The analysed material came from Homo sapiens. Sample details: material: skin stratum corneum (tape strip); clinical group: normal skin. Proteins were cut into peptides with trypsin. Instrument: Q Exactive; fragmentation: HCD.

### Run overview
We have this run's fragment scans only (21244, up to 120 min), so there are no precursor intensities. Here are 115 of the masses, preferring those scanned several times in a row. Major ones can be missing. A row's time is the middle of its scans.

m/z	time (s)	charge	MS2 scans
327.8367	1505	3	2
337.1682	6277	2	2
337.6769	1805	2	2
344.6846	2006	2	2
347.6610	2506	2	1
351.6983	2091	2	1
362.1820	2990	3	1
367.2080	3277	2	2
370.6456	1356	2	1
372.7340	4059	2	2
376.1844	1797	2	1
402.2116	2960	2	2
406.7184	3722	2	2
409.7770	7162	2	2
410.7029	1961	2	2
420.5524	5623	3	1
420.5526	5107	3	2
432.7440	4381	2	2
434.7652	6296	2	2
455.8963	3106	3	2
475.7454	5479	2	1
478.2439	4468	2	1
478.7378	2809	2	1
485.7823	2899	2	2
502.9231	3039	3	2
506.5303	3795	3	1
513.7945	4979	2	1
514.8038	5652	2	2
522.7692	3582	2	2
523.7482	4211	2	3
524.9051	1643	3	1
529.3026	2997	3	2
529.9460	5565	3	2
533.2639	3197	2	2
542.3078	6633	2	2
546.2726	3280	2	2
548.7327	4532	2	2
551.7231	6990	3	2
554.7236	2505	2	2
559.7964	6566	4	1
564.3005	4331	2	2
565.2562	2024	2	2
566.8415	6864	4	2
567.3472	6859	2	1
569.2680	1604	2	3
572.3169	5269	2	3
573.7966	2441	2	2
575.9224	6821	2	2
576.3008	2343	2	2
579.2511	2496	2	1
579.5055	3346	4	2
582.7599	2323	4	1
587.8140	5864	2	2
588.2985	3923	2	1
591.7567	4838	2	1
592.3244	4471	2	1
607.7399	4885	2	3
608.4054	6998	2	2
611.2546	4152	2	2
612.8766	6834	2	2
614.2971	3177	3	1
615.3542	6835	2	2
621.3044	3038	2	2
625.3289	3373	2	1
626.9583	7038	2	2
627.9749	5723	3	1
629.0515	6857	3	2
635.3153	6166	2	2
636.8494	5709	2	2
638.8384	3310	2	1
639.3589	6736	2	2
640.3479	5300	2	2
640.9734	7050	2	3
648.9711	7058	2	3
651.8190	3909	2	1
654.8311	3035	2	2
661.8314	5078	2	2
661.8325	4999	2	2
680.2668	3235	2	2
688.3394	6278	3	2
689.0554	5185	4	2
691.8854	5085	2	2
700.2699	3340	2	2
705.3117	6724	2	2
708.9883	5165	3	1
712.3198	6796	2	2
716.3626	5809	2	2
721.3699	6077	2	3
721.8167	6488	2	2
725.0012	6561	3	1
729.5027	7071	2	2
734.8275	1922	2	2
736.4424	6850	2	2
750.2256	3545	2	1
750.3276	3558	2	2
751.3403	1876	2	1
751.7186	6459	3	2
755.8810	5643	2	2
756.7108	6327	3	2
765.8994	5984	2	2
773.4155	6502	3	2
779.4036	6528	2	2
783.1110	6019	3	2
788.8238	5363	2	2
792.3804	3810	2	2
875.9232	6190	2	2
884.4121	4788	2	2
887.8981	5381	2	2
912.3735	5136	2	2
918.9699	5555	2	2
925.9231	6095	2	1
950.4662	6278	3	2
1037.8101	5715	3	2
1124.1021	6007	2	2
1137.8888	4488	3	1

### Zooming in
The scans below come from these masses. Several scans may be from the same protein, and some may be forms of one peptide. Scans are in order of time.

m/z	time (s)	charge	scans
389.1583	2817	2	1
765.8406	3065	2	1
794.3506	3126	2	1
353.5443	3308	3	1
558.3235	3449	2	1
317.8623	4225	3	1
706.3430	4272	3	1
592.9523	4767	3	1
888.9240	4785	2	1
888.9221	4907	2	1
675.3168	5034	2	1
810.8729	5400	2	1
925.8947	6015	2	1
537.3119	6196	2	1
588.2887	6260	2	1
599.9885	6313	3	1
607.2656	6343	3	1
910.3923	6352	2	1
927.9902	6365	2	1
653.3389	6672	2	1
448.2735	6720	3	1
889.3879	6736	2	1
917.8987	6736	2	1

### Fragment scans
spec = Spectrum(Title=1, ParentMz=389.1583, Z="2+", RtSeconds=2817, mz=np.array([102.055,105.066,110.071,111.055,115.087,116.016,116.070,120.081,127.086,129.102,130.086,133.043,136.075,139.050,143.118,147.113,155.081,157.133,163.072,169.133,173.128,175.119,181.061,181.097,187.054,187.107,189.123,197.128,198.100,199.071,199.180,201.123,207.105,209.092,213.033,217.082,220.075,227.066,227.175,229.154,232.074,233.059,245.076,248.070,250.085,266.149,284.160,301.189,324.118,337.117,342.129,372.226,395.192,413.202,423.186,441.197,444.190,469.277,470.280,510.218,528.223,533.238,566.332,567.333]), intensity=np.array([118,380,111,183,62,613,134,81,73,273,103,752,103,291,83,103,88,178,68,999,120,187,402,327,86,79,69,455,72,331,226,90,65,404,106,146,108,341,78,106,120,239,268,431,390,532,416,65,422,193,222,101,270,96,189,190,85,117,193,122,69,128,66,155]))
Assignment: EDPVSC[Carbamidomethyl]A
Probability correct: 95%
Explained peaks:
- 133.04: immonium C(cam)
- 266.15: internal-PVS-H2O
- 324.12: b3-H2O
- 284.16: internal-PVS
- 250.09: y2
- 227.07: b2-H2O
- 245.08: b2
- 342.13: b3
- 337.12: y3
- 441.20: b4
- 423.19: b4-H2O
- 217.08: a2
- 533.24: y5
- 510.22: b5-H2O
- 232.07: y2-H2O
- 102.06: a1
- 413.20: a4
- 444.19: internal-PVSC[Carbamidomethyl]

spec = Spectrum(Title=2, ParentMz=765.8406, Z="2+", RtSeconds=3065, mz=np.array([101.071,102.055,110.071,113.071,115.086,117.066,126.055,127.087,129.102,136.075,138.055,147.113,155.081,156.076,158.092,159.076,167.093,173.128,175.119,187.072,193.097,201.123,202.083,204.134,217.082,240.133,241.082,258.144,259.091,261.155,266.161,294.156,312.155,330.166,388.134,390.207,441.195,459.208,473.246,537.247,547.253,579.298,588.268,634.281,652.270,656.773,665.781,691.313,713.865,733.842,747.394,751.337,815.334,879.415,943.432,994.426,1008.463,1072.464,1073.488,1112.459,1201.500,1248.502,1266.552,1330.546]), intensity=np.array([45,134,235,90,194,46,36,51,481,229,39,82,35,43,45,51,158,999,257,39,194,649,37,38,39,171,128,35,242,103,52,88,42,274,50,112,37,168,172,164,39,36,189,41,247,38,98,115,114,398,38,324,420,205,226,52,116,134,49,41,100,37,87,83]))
Assignment: SLEEEKYDM[Oxidation]SGAR
Probability correct: 99%
Explained peaks:
- 173.13: a2
- 201.12: b2
- 815.33: y7
- 733.84: parent-CH4SO++
- 751.34: y7-CH4SO
- 330.17: b3
- 175.12: y1
- 652.27: y6
- 259.09: internal-EE
- 136.08: immonium Y
- 943.43: y8
- 879.42: b7
- 588.27: y6-CH4SO
- 473.25: y5-CH4SO
- 240.13: internal-EK-H2O
- 459.21: b4
- 537.25: y5
- 102.06: immonium E
- 1072.46: y9
- 241.08: internal-EE-H2O
- 390.21: y4
- 1201.50: y10
- 665.78: y11++
- 1266.55: y11-CH4SO
- 1330.55: y11
- 994.43: b8
- 388.13: internal-EEE
- 158.09: y1-NH3
- 312.16: b3-H2O
- 656.77: y11-H2O++
- 441.20: b4-H2O
- 258.14: internal-EK

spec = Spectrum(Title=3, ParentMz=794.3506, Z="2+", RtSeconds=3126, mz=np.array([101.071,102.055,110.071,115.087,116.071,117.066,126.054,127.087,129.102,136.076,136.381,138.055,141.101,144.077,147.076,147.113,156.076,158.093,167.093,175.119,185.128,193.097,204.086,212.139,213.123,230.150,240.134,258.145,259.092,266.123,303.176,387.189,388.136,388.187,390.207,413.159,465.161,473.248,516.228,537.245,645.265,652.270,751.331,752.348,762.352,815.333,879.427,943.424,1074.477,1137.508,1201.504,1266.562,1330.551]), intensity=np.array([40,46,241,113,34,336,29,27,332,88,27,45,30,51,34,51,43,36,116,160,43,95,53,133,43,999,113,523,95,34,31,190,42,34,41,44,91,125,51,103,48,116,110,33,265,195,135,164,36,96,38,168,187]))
Against scan 2, this peptide measures about 57.02 Da heavier. Shared peaks include that scan's y1, y4, y5, y6, y7, y8, y10 and y11. Moved by the same mass: scan 2's b2 to 258.15, b3 to 387.19, b4 to 516.23.
Assignment: [Carbamidomethyl]-SLEEEKYDM[Oxidation]SGAR
Probability correct: 75%
Explained peaks:
- 230.15: a2
- 258.15: b2
- 117.07: a1
- 762.35: parent-CH4SO++
- 815.33: y7
- 387.19: b3
- 1330.55: y11
- 1266.56: y11-CH4SO
- 943.42: y8
- 175.12: y1
- 879.43: y8-CH4SO
- 473.25: y5-CH4SO
- 652.27: y6
- 240.13: b2-H2O
- 751.33: y7-CH4SO
- 537.25: y5
- 1137.51: y10-CH4SO
- 259.09: internal-EE
- 136.08: immonium Y
- 516.23: b4
- 645.27: b5
- 102.06: immonium E
- 388.14: internal-EEE
- 390.21: y4
- 1201.50: y10
- 158.09: y1-NH3
- 303.18: y3

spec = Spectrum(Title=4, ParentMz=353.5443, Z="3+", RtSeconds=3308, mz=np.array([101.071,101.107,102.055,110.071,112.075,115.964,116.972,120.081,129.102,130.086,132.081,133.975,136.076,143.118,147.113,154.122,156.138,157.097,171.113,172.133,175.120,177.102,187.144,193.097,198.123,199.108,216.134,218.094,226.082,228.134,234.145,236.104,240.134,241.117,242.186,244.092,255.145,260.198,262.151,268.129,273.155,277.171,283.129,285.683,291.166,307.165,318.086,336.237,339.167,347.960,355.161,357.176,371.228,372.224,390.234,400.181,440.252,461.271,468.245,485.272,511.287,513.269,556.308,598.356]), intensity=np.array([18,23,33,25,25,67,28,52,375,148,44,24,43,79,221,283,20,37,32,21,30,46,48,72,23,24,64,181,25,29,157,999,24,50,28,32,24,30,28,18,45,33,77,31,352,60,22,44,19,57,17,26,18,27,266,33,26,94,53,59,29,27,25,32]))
Assignment: IKENLAVGSK
Probability correct: 99%
Explained peaks:
- 129.10: y1-H2O
- 291.17: y3
- 390.23: y4
- 147.11: y1
- 234.15: y2
- 130.09: y1-NH3
- 461.27: y5
- 216.13: y2-H2O
- 485.27: b4
- 468.25: b4-NH3
- 273.16: y3-H2O
- 102.06: immonium E
- 598.36: b5
- 228.13: internal-AVG
- 242.19: b2
- 372.22: y4-H2O
- 357.18: internal-ENL
- 101.11: immonium K
- 339.17: internal-ENL-H2O
- 371.23: b3

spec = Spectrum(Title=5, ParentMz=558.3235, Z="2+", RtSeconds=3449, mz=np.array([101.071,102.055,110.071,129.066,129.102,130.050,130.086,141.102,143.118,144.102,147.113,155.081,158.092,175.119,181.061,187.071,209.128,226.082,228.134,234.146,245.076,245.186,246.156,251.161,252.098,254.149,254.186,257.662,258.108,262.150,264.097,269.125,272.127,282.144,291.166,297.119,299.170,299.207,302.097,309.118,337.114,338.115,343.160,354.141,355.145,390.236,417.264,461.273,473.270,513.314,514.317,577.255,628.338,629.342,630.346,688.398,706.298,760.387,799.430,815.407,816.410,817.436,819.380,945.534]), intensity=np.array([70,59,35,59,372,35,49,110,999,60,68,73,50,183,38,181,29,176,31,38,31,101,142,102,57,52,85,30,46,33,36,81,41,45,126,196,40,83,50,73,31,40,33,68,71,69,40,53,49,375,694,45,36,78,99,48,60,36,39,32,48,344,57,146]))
Against scan 4, the neutral mass is about 57.02 Da heavier. The peaks in common include that scan's y1, y2, y3, y4 and y5. Moved by the same mass: that scan's b2 to 299.21.
Assignment: [Carbamidomethyl]-IKENLAVGSK
Probability correct: 90%
Explained peaks:
- 143.12: a1
- 129.10: y1-H2O
- 817.44: y8
- 945.53: y9
- 291.17: y3
- 299.21: b2
- 390.24: y4
- 147.11: y1
- 102.06: immonium E
- 461.27: y5
- 473.27: y9++
- 130.09: y1-NH3
- 688.40: y7
- 299.17: internal-NLA
- 799.43: y8-H2O
- 234.15: y2
- 228.13: internal-AVG

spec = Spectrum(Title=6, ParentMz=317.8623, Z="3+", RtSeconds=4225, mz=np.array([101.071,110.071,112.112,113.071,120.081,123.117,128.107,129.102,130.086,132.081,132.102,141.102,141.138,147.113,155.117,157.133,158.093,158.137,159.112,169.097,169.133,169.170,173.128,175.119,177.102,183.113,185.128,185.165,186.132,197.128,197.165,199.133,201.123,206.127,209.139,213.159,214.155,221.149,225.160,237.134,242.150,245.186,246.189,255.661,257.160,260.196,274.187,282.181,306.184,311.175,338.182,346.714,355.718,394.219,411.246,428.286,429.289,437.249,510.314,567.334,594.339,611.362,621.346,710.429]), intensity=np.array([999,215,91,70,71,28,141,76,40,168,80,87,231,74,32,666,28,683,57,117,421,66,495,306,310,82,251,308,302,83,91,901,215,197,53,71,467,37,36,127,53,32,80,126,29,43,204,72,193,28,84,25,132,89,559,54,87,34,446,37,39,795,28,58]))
Assignment: [Carbamidomethyl]-ALVTVHVR
Probability correct: 70%
Explained peaks:
- 101.07: a1
- 611.36: y5
- 411.25: y3
- 173.13: internal-VT-CO
- 214.16: a2
- 510.31: y4
- 185.17: internal-LV-CO
- 175.12: y1
- 110.07: immonium H
- 201.12: internal-VT
- 274.19: y2
- 206.13: y3++
- 306.18: y5++
- 355.72: y6++
- 237.13: internal-VH
- 255.66: y4++
- 394.22: y3-NH3
- 338.18: internal-TVH
- 183.11: internal-VT-H2O
- 213.16: internal-LV
- 710.43: y6
- 242.15: b2
- 209.14: internal-VH-CO
- 594.34: y5-NH3
- 437.25: internal-VTVH
- 257.16: y2-NH3
- 158.09: y1-NH3
- 346.71: y6-H2O++

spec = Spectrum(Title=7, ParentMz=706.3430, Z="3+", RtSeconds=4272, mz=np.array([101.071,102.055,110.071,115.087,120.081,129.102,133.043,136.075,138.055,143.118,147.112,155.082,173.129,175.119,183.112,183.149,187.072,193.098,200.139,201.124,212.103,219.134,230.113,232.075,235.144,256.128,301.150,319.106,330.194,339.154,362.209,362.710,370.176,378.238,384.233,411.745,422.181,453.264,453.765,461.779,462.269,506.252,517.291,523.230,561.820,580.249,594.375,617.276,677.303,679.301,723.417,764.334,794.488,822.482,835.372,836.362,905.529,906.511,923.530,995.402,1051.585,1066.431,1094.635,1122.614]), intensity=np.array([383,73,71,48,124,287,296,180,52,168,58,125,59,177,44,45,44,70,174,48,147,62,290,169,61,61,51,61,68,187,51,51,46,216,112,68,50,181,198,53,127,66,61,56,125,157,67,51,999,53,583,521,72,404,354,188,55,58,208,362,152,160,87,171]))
Assignment: [Carbamidomethyl]-AVRPIEVTQAC[Carbamidomethyl]ASPGTSC[Carbamidomethyl]R
Probability correct: 70%
Explained peaks:
- 677.30: y6
- 723.42: b6
- 764.33: y7
- 822.48: b7
- 101.07: a1
- 995.40: y9
- 835.37: y8
- 133.04: immonium C(cam)
- 230.11: internal-TQ
- 923.53: b8
- 453.77: b8-H2O++ isotope
- 339.15: y6++
- 453.26: b8-H2O++
- 175.12: y1
- 200.14: a2
- 1122.61: b10
- 232.08: internal-AC[Carbamidomethyl]
- 1066.43: y10
- 580.25: y5
- 1051.59: b9
- 212.10: internal-TQ-H2O
- 462.27: b8++
- 561.82: b10++
- 155.08: internal-PG
- 384.23: b3
- 1094.64: a10
- 102.06: immonium E
- 794.49: a7
- 411.75: b7++
- 594.38: b5
- 319.11: internal-C[Carbamidomethyl]AS
- 256.13: internal-ASP
- 517.29: b9-H2O++
- 173.13: internal-VT-CO
- 906.51: b8-NH3
- 523.23: y4
- 905.53: b8-H2O
- 362.21: b6++
- 301.15: internal-TQA
- 422.18: y3
- 201.12: internal-VT
- 183.11: internal-VT-H2O

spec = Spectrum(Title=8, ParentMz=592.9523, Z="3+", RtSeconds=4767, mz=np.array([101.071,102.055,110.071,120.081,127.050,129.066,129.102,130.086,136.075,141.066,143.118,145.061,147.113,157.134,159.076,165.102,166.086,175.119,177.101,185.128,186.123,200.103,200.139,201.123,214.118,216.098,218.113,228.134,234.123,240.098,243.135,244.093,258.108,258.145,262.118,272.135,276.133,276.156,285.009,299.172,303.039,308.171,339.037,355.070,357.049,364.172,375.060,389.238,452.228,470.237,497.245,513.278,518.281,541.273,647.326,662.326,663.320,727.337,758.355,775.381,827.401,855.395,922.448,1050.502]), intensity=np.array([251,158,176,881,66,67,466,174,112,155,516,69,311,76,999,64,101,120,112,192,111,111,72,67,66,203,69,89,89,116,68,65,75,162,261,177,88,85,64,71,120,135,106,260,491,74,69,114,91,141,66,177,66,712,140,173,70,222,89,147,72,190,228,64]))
Assignment: RDPTAE[Carbamidomethyl]QFQEELEK
Probability correct: 90%
Explained peaks:
- 120.08: immonium F
- 541.27: b5
- 129.10: y1-H2O
- 147.11: y1
- 101.07: immonium Q
- 922.45: y7
- 727.34: b6
- 855.40: b7
- 513.28: a5
- 272.14: b2
- 130.09: y1-NH3
- 258.15: y2-H2O
- 102.06: immonium E
- 775.38: y6
- 470.24: b4
- 647.33: y5
- 389.24: y3
- 452.23: b4-H2O
- 758.36: y6-NH3
- 276.16: y2
- 364.17: b6++
- 827.40: a7
- 518.28: y4
- 1050.50: y8

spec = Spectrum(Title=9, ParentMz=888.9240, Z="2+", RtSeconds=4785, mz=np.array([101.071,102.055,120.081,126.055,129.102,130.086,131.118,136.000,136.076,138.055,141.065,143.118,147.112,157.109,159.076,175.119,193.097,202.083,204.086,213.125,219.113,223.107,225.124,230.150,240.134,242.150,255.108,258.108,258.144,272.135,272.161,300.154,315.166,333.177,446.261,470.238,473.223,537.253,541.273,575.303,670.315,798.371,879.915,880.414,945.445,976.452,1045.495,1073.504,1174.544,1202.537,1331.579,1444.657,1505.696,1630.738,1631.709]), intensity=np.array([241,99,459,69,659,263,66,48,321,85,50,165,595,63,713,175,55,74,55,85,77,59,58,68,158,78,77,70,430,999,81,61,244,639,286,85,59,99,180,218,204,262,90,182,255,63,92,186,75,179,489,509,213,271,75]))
Same neutral mass as scan 8, at another charge and at about the same time. A modification may sit on another residue here, which would move the fragments between the two sites. Shared peaks include that scan's b2, b4, b5 and y1.
Assignment: RDPTAEQFQEELE[Carbamidomethyl]K
Probability correct: 90%
Explained peaks:
- 272.14: b2
- 129.10: y1-H2O
- 333.18: y2
- 147.11: y1
- 1444.66: b12
- 1331.58: b11
- 120.08: immonium F
- 446.26: y3
- 1630.74: b13
- 130.09: y1-NH3
- 798.37: b7
- 945.45: b8
- 315.17: y2-H2O
- 101.07: immonium Q
- 575.30: y4
- 1505.70: y12
- 670.32: b6
- 1073.50: b9
- 880.41: parent-NH3++
- 541.27: b5
- 1202.54: b10
- 102.06: immonium E
- 537.25: b9++
- 879.92: parent-H2O++
- 470.24: b4
- 272.16: internal-LE[Carbamidomethyl]-CO
- 255.11: b2-NH3
- 1174.54: a10
- 258.11: internal-EQ
- 300.15: internal-LE[Carbamidomethyl]
- 473.22: b8++

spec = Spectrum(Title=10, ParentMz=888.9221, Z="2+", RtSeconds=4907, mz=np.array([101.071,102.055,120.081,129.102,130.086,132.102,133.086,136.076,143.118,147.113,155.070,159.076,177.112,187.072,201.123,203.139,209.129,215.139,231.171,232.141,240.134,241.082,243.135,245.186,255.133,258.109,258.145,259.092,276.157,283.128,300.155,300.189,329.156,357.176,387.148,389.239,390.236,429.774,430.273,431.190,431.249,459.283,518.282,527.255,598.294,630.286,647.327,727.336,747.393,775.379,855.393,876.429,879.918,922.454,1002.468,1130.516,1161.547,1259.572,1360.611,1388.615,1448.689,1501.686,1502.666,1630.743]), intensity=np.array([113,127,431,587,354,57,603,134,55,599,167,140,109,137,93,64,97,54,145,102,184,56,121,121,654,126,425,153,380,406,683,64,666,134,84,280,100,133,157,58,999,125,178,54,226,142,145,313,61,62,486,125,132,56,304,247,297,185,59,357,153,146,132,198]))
The same neutral mass as scan 8, in a different charge state, but 2 min later. A modification may sit on another residue here, which would move the fragments between the two sites. The peaks in common include that scan's b7, y1, y2, y3, y4, y5, y6 and y7.
Assignment: [Carbamidomethyl]-RDPTAEQFQEELEK
Probability correct: 65%
Competing matches: RD[Carbamidomethyl]PTAEQFQEELEK [5%]
The fragments leave the site open.
Explained peaks for the first candidate:
- 329.16: b2
- 147.11: y1
- 129.10: y1-H2O
- 855.39: b7
- 120.08: immonium F
- 258.15: y2-H2O
- 276.16: y2
- 1388.62: b11
- 130.09: y1-NH3
- 727.34: b6
- 1002.47: b8
- 1161.55: y9-H2O
- 389.24: y3
- 1130.52: b9
- 598.29: b5
- 1630.74: b13
- 1259.57: b10
- 518.28: y4
- 259.09: internal-EE
- 1448.69: y12
- 1501.69: b12
- 647.33: y5
- 630.29: b10++
- 879.92: parent-H2O++
- 102.06: immonium E
- 258.11: internal-EQ
- 243.14: internal-EL
- 101.07: immonium Q
- 387.15: internal-QEE
- 775.38: y6
- 1360.61: a11
- 241.08: internal-EE-H2O
- 922.45: y7
- 215.14: internal-EL-CO
- 527.26: b4

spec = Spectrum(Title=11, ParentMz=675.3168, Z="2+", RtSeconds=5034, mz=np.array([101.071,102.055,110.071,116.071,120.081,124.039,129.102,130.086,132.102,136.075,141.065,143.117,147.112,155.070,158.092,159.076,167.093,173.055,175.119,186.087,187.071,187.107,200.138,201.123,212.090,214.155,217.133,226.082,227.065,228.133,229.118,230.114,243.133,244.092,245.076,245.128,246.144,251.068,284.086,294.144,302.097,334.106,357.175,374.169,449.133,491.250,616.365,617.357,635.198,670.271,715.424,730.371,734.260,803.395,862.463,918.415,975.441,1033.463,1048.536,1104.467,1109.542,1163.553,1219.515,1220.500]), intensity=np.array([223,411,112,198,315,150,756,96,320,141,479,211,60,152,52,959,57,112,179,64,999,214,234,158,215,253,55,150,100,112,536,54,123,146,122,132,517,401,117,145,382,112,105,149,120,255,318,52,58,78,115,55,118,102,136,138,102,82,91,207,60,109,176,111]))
Assignment: GEDGEM[Oxidation]VKLENL
Probability correct: 99%
Explained peaks:
- 187.07: b2
- 159.08: a2
- 229.12: y2-NH3
- 246.14: y2
- 102.06: immonium E
- 302.10: b3
- 132.10: y1
- 616.37: y5
- 1104.47: b10
- 862.46: y7
- 449.13: internal-DGEM[Oxidation]
- 734.26: b7
- 284.09: b3-H2O
- 715.42: y6
- 334.11: internal-GEM[Oxidation]
- 228.13: y2-H2O
- 1163.55: y10
- 357.18: y3-H2O
- 975.44: b9
- 1048.54: y9
- 635.20: b6

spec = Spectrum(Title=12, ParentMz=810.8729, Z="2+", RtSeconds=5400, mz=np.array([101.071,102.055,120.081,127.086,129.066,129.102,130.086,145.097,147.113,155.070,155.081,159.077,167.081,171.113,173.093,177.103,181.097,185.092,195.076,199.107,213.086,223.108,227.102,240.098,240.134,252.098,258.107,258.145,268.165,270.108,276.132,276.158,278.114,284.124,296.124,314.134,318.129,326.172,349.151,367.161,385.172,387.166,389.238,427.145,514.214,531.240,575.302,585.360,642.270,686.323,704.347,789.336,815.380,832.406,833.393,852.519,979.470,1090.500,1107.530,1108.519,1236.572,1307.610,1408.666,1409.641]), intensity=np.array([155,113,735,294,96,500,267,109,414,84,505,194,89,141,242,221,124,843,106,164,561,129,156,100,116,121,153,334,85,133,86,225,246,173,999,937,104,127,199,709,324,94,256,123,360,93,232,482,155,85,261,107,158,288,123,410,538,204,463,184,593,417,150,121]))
Against scan 9, the neutral mass is about 156.10 Da lighter. Shared peaks include that scan's y1 and y4. Shifted by that mass: scan 9's b4 to 314.13 (b3 here), b5 to 385.17 (b4 here), b6 to 514.21 (b5 here), b7 to 642.27 (b6 here), b8 to 789.34 (b7 here).
Assignment: DPTAEQFQEE[Carbamidomethyl]LEK
Probability correct: 70%
Explained peaks:
- 296.12: b3-H2O
- 314.13: b3
- 185.09: a2
- 120.08: immonium F
- 367.16: b4-H2O
- 1236.57: y9
- 213.09: b2
- 979.47: y7
- 155.08: internal-TA-H2O
- 129.10: y1-H2O
- 1107.53: y8
- 1307.61: y10
- 147.11: y1
- 514.21: b5
- 258.15: y2-H2O
- 385.17: b4
- 832.41: y6
- 130.09: y1-NH3
- 704.35: y5
- 389.24: y3
- 173.09: internal-TA
- 575.30: y4
- 276.16: y2
- 1090.50: y8-NH3
- 199.11: internal-PT
- 815.38: y6-NH3
- 101.07: immonium Q
- 642.27: b6
- 258.11: internal-EQ
- 1408.67: y11
- 171.11: internal-PT-CO
- 181.10: internal-PT-H2O
- 102.06: immonium E
- 145.10: internal-TA-CO
- 789.34: b7
- 195.08: b2-H2O
- 240.10: internal-EQ-H2O
- 276.13: internal-QF

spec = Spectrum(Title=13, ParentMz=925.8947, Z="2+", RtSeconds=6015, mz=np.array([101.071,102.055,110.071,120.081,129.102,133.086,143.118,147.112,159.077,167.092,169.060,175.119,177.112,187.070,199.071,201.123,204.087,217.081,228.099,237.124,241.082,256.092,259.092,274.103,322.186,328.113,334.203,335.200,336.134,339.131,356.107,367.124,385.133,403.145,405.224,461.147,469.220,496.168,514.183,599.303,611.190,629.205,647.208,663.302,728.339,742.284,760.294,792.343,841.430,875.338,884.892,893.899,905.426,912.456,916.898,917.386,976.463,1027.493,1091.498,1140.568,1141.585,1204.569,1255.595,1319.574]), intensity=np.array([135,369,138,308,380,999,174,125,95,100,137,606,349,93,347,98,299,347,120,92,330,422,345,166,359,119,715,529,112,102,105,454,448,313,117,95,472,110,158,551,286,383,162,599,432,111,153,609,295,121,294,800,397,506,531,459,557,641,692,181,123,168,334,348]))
Assignment: EGSEEDLDALEH[Carbamidomethyl]M[Oxidation]FR
Probability correct: 75%
Explained peaks:
- 893.90: parent-CH4SO++
- 1091.50: y8
- 1027.49: y8-CH4SO
- 792.34: y5
- 175.12: y1
- 663.30: y4
- 976.46: y7
- 599.30: y4-CH4SO
- 916.90: parent-H2O++
- 469.22: y3
- 917.39: parent-NH3++
- 385.13: b4-H2O
- 256.09: b3-H2O
- 905.43: y6
- 629.21: b6-H2O
- 102.06: a1
- 322.19: y2
- 199.07: internal-SE-H2O
- 217.08: internal-SE
- 259.09: internal-EE
- 1255.60: y10-CH4SO
- 241.08: internal-EE-H2O
- 403.15: b4
- 120.08: immonium F
- 841.43: y6-CH4SO
- 1140.57: y9-CH4SO
- 1204.57: y9
- 274.10: b3
- 647.21: b6
- 514.18: b5-H2O
- 760.29: b7
- 110.07: immonium H
- 169.06: b2-H2O
- 405.22: y3-CH4SO
- 742.28: b7-H2O
- 461.15: internal-SEED
- 159.08: a2
- 187.07: b2

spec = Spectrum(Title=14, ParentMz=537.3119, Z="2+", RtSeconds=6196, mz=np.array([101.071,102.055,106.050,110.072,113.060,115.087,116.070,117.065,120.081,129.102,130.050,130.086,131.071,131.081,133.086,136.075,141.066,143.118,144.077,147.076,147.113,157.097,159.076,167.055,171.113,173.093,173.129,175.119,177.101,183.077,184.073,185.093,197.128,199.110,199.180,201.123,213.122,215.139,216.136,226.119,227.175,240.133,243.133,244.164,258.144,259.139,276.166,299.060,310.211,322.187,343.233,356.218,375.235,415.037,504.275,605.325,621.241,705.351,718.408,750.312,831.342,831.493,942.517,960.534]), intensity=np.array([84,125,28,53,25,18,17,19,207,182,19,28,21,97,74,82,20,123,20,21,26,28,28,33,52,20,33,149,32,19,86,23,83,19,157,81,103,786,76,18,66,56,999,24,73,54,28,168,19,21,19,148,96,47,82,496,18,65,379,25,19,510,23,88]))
Assignment: LELLTEVTR
Probability correct: 99%
Explained peaks:
- 243.13: b2
- 215.14: a2
- 831.49: y7
- 605.33: y5
- 718.41: y6
- 199.18: internal-LL-CO
- 175.12: y1
- 356.22: b3
- 102.06: immonium E
- 375.24: y3
- 960.53: y8
- 504.28: y4
- 201.12: internal-VT
- 227.18: internal-LL
- 259.14: y2-NH3
- 173.13: internal-VT-CO
- 276.17: y2
- 942.52: y8-H2O

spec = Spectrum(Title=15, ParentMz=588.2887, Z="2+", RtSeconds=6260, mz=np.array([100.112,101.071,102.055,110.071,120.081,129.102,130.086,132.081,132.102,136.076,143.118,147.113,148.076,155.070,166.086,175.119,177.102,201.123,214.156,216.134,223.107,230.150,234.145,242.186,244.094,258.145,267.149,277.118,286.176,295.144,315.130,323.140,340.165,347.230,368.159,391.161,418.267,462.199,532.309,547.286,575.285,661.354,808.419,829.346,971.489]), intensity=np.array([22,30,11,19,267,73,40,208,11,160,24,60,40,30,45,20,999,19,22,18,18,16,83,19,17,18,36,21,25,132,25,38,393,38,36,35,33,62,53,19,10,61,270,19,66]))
Assignment: [Carbamidomethyl]-FYFENALSK
Probability correct: 90%
Explained peaks:
- 177.10: a1
- 340.17: a2
- 808.42: y7
- 120.08: immonium F
- 136.08: immonium Y
- 234.15: y2
- 129.10: y1-H2O
- 971.49: y8
- 462.20: internal-FENA
- 661.35: y6
- 147.11: y1
- 532.31: y5
- 130.09: y1-NH3
- 347.23: y3
- 368.16: b2
- 391.16: internal-FEN
- 418.27: y4
- 315.13: internal-ENA
- 277.12: internal-FE
- 829.35: b6
- 201.12: y4-NH3++
- 216.13: y2-H2O
- 258.15: y5-NH3++
- 244.09: internal-EN
- 102.06: immonium E

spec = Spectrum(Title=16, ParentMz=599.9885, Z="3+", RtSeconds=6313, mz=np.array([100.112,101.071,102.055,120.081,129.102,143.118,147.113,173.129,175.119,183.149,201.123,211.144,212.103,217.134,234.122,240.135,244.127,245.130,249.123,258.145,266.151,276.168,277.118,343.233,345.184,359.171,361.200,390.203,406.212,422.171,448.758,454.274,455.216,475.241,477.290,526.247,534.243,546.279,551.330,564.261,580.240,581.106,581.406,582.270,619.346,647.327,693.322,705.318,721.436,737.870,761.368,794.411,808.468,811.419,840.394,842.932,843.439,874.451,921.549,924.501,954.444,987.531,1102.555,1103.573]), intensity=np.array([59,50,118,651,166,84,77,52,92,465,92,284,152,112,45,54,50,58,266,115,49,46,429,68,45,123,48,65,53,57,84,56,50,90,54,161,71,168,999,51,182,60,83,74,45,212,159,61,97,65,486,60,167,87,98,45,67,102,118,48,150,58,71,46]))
Assignment: IPIEDKDLINTANWR
Probability correct: 99%
Explained peaks:
- 761.37: y6
- 183.15: a2
- 211.14: b2
- 647.33: y5
- 546.28: y4
- 102.06: immonium E
- 874.45: y7
- 175.12: y1
- 475.24: y3
- 811.42: b7
- 1102.56: y9
- 843.44: y14++ isotope
- 737.87: y12++
- 794.41: y13++
- 987.53: y8
- 406.21: b7++
- 455.22: internal-PIED
- 361.20: y2
- 924.50: b8
- 842.93: y14++

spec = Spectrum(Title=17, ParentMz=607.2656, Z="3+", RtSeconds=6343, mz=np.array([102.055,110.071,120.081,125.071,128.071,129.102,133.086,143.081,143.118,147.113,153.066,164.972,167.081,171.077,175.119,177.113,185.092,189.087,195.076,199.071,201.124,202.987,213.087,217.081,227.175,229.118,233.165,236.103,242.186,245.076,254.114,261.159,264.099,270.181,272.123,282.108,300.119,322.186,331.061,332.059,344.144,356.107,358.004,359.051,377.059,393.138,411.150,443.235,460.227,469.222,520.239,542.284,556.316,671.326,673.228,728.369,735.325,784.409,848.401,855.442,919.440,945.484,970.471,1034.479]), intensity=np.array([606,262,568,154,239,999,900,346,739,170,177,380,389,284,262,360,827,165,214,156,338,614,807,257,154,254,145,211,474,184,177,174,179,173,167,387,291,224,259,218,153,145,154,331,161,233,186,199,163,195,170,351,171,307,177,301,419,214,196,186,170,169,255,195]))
Assignment: [Delta:H(2)C(2)]-EGSEEDLDALEHM[Oxidation]FR
Probability correct: 85%
Explained peaks:
- 185.09: a2
- 213.09: b2
- 102.06: immonium E
- 120.08: immonium F
- 735.33: y5
- 282.11: b3-H2O
- 542.28: y4-CH4SO
- 671.33: y5-CH4SO
- 300.12: b3
- 110.07: immonium H
- 175.12: y1
- 970.47: y8-CH4SO
- 128.07: a1
- 322.19: y2
- 784.41: y6-CH4SO
- 195.08: b2-H2O
- 848.40: y6
- 1034.48: y8
- 469.22: y3
- 411.15: b4-H2O
- 855.44: y7-CH4SO
- 673.23: b6
- 919.44: y7
- 272.12: a3
- 460.23: y7++
- 344.14: internal-DLD

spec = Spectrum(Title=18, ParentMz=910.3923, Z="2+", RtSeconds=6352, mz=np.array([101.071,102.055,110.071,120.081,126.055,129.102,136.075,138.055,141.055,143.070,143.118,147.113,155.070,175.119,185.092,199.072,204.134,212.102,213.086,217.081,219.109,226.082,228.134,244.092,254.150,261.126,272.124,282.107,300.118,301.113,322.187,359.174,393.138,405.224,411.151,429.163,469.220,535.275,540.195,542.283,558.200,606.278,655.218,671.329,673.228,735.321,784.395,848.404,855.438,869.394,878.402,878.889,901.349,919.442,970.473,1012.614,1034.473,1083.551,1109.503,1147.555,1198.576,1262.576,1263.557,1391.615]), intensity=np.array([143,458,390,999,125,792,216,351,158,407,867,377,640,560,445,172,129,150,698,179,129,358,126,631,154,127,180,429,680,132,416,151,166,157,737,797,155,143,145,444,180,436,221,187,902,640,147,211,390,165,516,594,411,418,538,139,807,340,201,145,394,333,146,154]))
The same neutral mass as scan 17, at another charge and at about the same time. Shared peaks include that scan's b6, y1, y2, y3, y5, y6, y7 and y8.
Assignment: [Delta:H(2)C(2)]-EGSEEDLDALEHM[Oxidation]FR
Probability correct: 90%
Explained peaks:
- 120.08: immonium F
- 673.23: b6
- 1034.47: y8
- 429.16: b4
- 411.15: b4-H2O
- 213.09: b2
- 300.12: b3
- 735.32: y5
- 175.12: y1
- 970.47: y8-CH4SO
- 102.06: immonium E
- 185.09: a2
- 542.28: y4-CH4SO
- 606.28: y4
- 282.11: b3-H2O
- 919.44: y7
- 322.19: y2
- 901.35: b8
- 1198.58: y10-CH4SO
- 110.07: immonium H
- 855.44: y7-CH4SO
- 1083.55: y9-CH4SO
- 1262.58: y10
- 655.22: b6-H2O
- 848.40: y6
- 558.20: b5
- 272.12: a3
- 217.08: internal-SE
- 199.07: internal-SE-H2O
- 405.22: y3-CH4SO
- 469.22: y3
- 1391.62: y11
- 540.20: b5-H2O
- 1147.56: y9

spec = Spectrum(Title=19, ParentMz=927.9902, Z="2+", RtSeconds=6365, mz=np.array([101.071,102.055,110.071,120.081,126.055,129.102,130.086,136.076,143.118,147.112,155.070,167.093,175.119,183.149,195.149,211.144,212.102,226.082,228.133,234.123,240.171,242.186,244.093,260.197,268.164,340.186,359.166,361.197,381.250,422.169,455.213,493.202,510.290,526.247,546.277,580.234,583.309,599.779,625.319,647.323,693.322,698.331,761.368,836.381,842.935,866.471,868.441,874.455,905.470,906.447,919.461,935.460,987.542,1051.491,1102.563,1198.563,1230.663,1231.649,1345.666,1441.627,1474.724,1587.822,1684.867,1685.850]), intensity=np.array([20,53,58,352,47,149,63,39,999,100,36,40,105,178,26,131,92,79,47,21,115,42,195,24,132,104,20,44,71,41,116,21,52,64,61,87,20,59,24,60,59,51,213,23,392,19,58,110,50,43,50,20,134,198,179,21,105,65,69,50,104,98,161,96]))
Relative to scan 16, this peptide measures about 57.02 Da heavier. Recurring here: that scan's y2, y4, y5, y6, y7, y8, y9 and y14++. Shifted by that mass: that scan's b2 to 268.16, b7 to 868.44.
Assignment: [Carbamidomethyl]-IPIEDKDLINTANWR
Probability correct: 85%
Explained peaks:
- 143.12: a1
- 842.94: y14++
- 761.37: y6
- 1102.56: y9
- 183.15: internal-PI-CO
- 1684.87: y14
- 987.54: y8
- 268.16: b2
- 211.14: internal-PI
- 455.21: internal-PIED
- 240.17: a2
- 874.46: y7
- 1230.66: y10
- 175.12: y1
- 340.19: internal-PIE
- 1474.72: y12
- 1587.82: y13
- 381.25: b3
- 1345.67: y11
- 546.28: y4
- 647.32: y5
- 868.44: b7
- 102.06: immonium E
- 510.29: b4
- 698.33: internal-PIEDKD
- 919.46: parent-NH3++
- 228.13: internal-IN
- 361.20: y2
- 625.32: b5
- 583.31: internal-PIEDK

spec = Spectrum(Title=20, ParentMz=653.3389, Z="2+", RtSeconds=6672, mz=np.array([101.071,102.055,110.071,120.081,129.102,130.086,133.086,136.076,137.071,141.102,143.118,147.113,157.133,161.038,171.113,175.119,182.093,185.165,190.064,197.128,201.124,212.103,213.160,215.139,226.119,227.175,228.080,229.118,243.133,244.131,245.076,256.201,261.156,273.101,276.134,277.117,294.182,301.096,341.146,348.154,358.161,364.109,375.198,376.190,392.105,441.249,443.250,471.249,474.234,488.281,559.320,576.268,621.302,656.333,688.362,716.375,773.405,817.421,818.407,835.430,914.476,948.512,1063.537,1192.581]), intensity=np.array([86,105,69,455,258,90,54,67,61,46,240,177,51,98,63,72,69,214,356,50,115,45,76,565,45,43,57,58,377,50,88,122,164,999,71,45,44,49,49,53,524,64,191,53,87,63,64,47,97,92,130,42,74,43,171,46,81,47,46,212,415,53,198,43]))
Assignment: LEN[Deamidated]LFEALNNK
Probability correct: 99%
Explained peaks:
- 215.14: a2
- 358.16: b3
- 120.08: immonium F
- 243.13: b2
- 129.10: y1-H2O
- 835.43: y7
- 1063.54: y9
- 375.20: y3
- 147.11: y1
- 688.36: y6
- 261.16: y2
- 559.32: y5
- 201.12: internal-N[Deamidated]L-CO
- 102.06: immonium E
- 488.28: y4
- 130.09: y1-NH3
- 245.08: internal-EN[Deamidated]
- 443.25: a4
- 229.12: internal-N[Deamidated]L
- 948.51: y8
- 348.15: internal-FEA
- 376.19: internal-N[Deamidated]LF
- 244.13: y2-NH3
- 471.25: b4
- 817.42: y7-H2O
- 277.12: internal-FE
- 1192.58: y10

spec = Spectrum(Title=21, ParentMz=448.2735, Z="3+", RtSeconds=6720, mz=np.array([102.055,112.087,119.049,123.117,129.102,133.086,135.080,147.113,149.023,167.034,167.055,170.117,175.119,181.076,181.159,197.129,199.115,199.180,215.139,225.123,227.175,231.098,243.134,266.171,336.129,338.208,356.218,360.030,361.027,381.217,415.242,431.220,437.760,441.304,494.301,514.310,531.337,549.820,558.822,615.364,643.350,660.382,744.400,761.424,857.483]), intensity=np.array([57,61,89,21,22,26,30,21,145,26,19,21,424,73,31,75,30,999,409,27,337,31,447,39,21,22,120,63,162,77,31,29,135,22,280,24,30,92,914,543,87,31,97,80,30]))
Assignment: ILELLTEVTRR
Probability correct: 99%
Explained peaks:
- 199.18: a2
- 558.82: y9++
- 615.36: y10++
- 243.13: internal-LE
- 175.12: y1
- 215.14: internal-LT
- 227.18: b2
- 494.30: y8++
- 437.76: y7++
- 356.22: b3
- 744.40: y6-NH3
- 549.82: y9-H2O++
- 643.35: y5-NH3
- 761.42: y6
- 381.22: y6++
- 197.13: internal-LT-H2O
- 112.09: immonium R-NH3
- 102.06: immonium E
- 266.17: y4++
- 231.10: internal-TE
- 660.38: y5
- 415.24: y3-NH3
- 857.48: y7-NH3
- 531.34: y4
- 225.12: internal-LE-H2O
- 514.31: y4-NH3
- 338.21: b3-H2O

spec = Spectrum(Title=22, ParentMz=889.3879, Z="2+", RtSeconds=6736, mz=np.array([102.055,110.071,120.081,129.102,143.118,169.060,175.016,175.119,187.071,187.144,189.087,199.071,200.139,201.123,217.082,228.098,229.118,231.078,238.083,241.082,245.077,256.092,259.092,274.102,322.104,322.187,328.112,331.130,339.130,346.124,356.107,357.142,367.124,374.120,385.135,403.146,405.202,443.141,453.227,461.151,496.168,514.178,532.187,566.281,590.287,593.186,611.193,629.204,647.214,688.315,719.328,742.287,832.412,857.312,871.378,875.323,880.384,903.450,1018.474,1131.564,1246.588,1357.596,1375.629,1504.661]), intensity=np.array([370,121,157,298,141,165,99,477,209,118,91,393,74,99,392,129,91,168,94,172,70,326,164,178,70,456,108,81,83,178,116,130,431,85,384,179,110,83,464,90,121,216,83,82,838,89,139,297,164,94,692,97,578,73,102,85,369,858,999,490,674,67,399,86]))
Assignment: EGSEEDLDALEHMFR
Probability correct: 99%
Explained peaks:
- 1018.47: y8
- 903.45: y7
- 590.29: y4
- 719.33: y5
- 1246.59: y10
- 832.41: y6
- 1131.56: y9
- 175.12: y1
- 453.23: y3
- 322.19: y2
- 1375.63: y11
- 199.07: internal-SE-H2O
- 217.08: internal-SE
- 385.14: b4-H2O
- 102.06: a1
- 880.38: parent-H2O++
- 256.09: b3-H2O
- 629.20: b6-H2O
- 514.18: b5-H2O
- 187.07: b2
- 403.15: b4
- 274.10: b3
- 346.12: internal-SEE
- 241.08: internal-EE-H2O
- 169.06: b2-H2O
- 647.21: b6
- 259.09: internal-EE
- 120.08: immonium F
- 110.07: immonium H
- 356.11: internal-EED-H2O
- 328.11: internal-SEE-H2O
- 201.12: internal-DL-CO
- 742.29: b7-H2O
- 688.32: y11++
- 189.09: internal-SE-CO
- 229.12: internal-DL
- 461.15: internal-SEED
- 1504.66: y12
- 875.32: b8
- 374.12: internal-EED
- 532.19: b5
- 566.28: y9++
- 857.31: b8-H2O
- 245.08: internal-ED

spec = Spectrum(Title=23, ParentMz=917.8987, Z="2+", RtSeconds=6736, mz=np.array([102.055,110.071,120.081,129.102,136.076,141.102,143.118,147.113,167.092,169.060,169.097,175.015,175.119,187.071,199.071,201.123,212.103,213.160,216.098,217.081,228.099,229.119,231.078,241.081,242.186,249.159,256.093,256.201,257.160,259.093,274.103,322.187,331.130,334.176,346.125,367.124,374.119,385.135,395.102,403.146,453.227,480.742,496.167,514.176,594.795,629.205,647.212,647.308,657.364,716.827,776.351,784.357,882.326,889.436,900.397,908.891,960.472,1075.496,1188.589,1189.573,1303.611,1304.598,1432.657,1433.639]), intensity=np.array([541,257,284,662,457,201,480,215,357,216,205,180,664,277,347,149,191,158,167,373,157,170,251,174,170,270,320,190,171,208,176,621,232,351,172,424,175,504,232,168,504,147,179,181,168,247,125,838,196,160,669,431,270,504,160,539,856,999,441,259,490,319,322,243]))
Relative to scan 22, this peptide measures about 57.02 Da heavier. Shared peaks include scan 22's b2, b3, b4, b6, y1, y2 and y3. Moved by the same mass: that scan's y4 to 647.31, y5 to 776.35, y6 to 889.44, y7 to 960.47, y8 to 1075.50.
Assignment: EGSEEDLDALEH[Carbamidomethyl]MFR
Probability correct: 90%
Explained peaks:
- 1075.50: y8
- 960.47: y7
- 647.31: y4
- 776.35: y5
- 175.12: y1
- 322.19: y2
- 102.06: a1
- 908.89: parent-H2O++
- 453.23: y3
- 889.44: y6
- 385.14: b4-H2O
- 1303.61: y10
- 1188.59: y9
- 217.08: internal-SE
- 199.07: internal-SE-H2O
- 1432.66: y11
- 256.09: b3-H2O
- 120.08: immonium F
- 187.07: b2
- 110.07: immonium H
- 629.21: b6-H2O
- 169.06: b2-H2O
- 259.09: internal-EE
- 514.18: b5-H2O
- 274.10: b3
- 374.12: internal-EED
- 241.08: internal-EE-H2O
- 346.13: internal-SEE
- 229.12: internal-DL
- 403.15: b4
- 594.80: y9++
- 716.83: y11++
- 201.12: internal-DL-CO
- 480.74: y7++
- 647.21: b6

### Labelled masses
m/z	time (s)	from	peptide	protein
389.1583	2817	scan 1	EDPVSC[Carbamidomethyl]A	CASP14
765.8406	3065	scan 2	SLEEEKYDM[Oxidation]SGAR	CASP14
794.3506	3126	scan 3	[Carbamidomethyl]-SLEEEKYDM[Oxidation]SGAR (uncertain)	CASP14, if the peptide is right
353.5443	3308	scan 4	IKENLAVGSK	DSC3
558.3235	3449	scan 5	[Carbamidomethyl]-IKENLAVGSK	DSC3
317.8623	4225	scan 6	[Carbamidomethyl]-ALVTVHVR (uncertain)	DSC3, if the peptide is right
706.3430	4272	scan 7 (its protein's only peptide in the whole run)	[Carbamidomethyl]-AVRPIEVTQAC[Carbamidomethyl]ASPGTSC[Carbamidomethyl]R (uncertain)	KLK14, if the peptide is right (rests on one peptide)
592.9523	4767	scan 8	RDPTAE[Carbamidomethyl]QFQEELEK	CASP14
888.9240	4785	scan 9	RDPTAEQFQEELE[Carbamidomethyl]K	CASP14
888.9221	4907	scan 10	[Carbamidomethyl]-RDPTAEQFQEELEK (uncertain)	CASP14, if the peptide is right
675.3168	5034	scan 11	GEDGEM[Oxidation]VKLENL	CASP14
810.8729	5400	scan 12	DPTAEQFQEE[Carbamidomethyl]LEK (uncertain)	CASP14, if the peptide is right
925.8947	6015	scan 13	EGSEEDLDALEH[Carbamidomethyl]M[Oxidation]FR (uncertain)	CASP14, if the peptide is right
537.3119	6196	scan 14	LELLTEVTR	CASP14
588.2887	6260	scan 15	[Carbamidomethyl]-FYFENALSK	CAMK2D
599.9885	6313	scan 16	IPIEDKDLINTANWR	DSC3
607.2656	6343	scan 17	[Delta:H(2)C(2)]-EGSEEDLDALEHM[Oxidation]FR	CASP14
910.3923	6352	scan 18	[Delta:H(2)C(2)]-EGSEEDLDALEHM[Oxidation]FR	CASP14
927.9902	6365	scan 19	[Carbamidomethyl]-IPIEDKDLINTANWR	DSC3
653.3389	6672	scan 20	LEN[Deamidated]LFEALNNK	CASP14
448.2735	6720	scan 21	ILELLTEVTRR	CASP14
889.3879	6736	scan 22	EGSEEDLDALEHMFR	CASP14
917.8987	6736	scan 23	EGSEEDLDALEH[Carbamidomethyl]MFR	CASP14

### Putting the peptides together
- Scans 1, 2, 8, 9, 11, 14, 17, 18, 20, 21, 22 and 23: 8 peptides of Caspase-14 (CASP14, P31944). These scans cover residues 6-18, 30-44, 54-67, 76-82, 97-115 and 202-212 of its 242 residues. Scans 3, 10, 12 and 13 may belong here too.
- Scans 4, 5, 16 and 19: 2 peptides of Desmocollin-3 (DSC3, Q14574). These scans cover residues 376-390 and 480-489 of its 896 residues. Scan 6 may belong here too.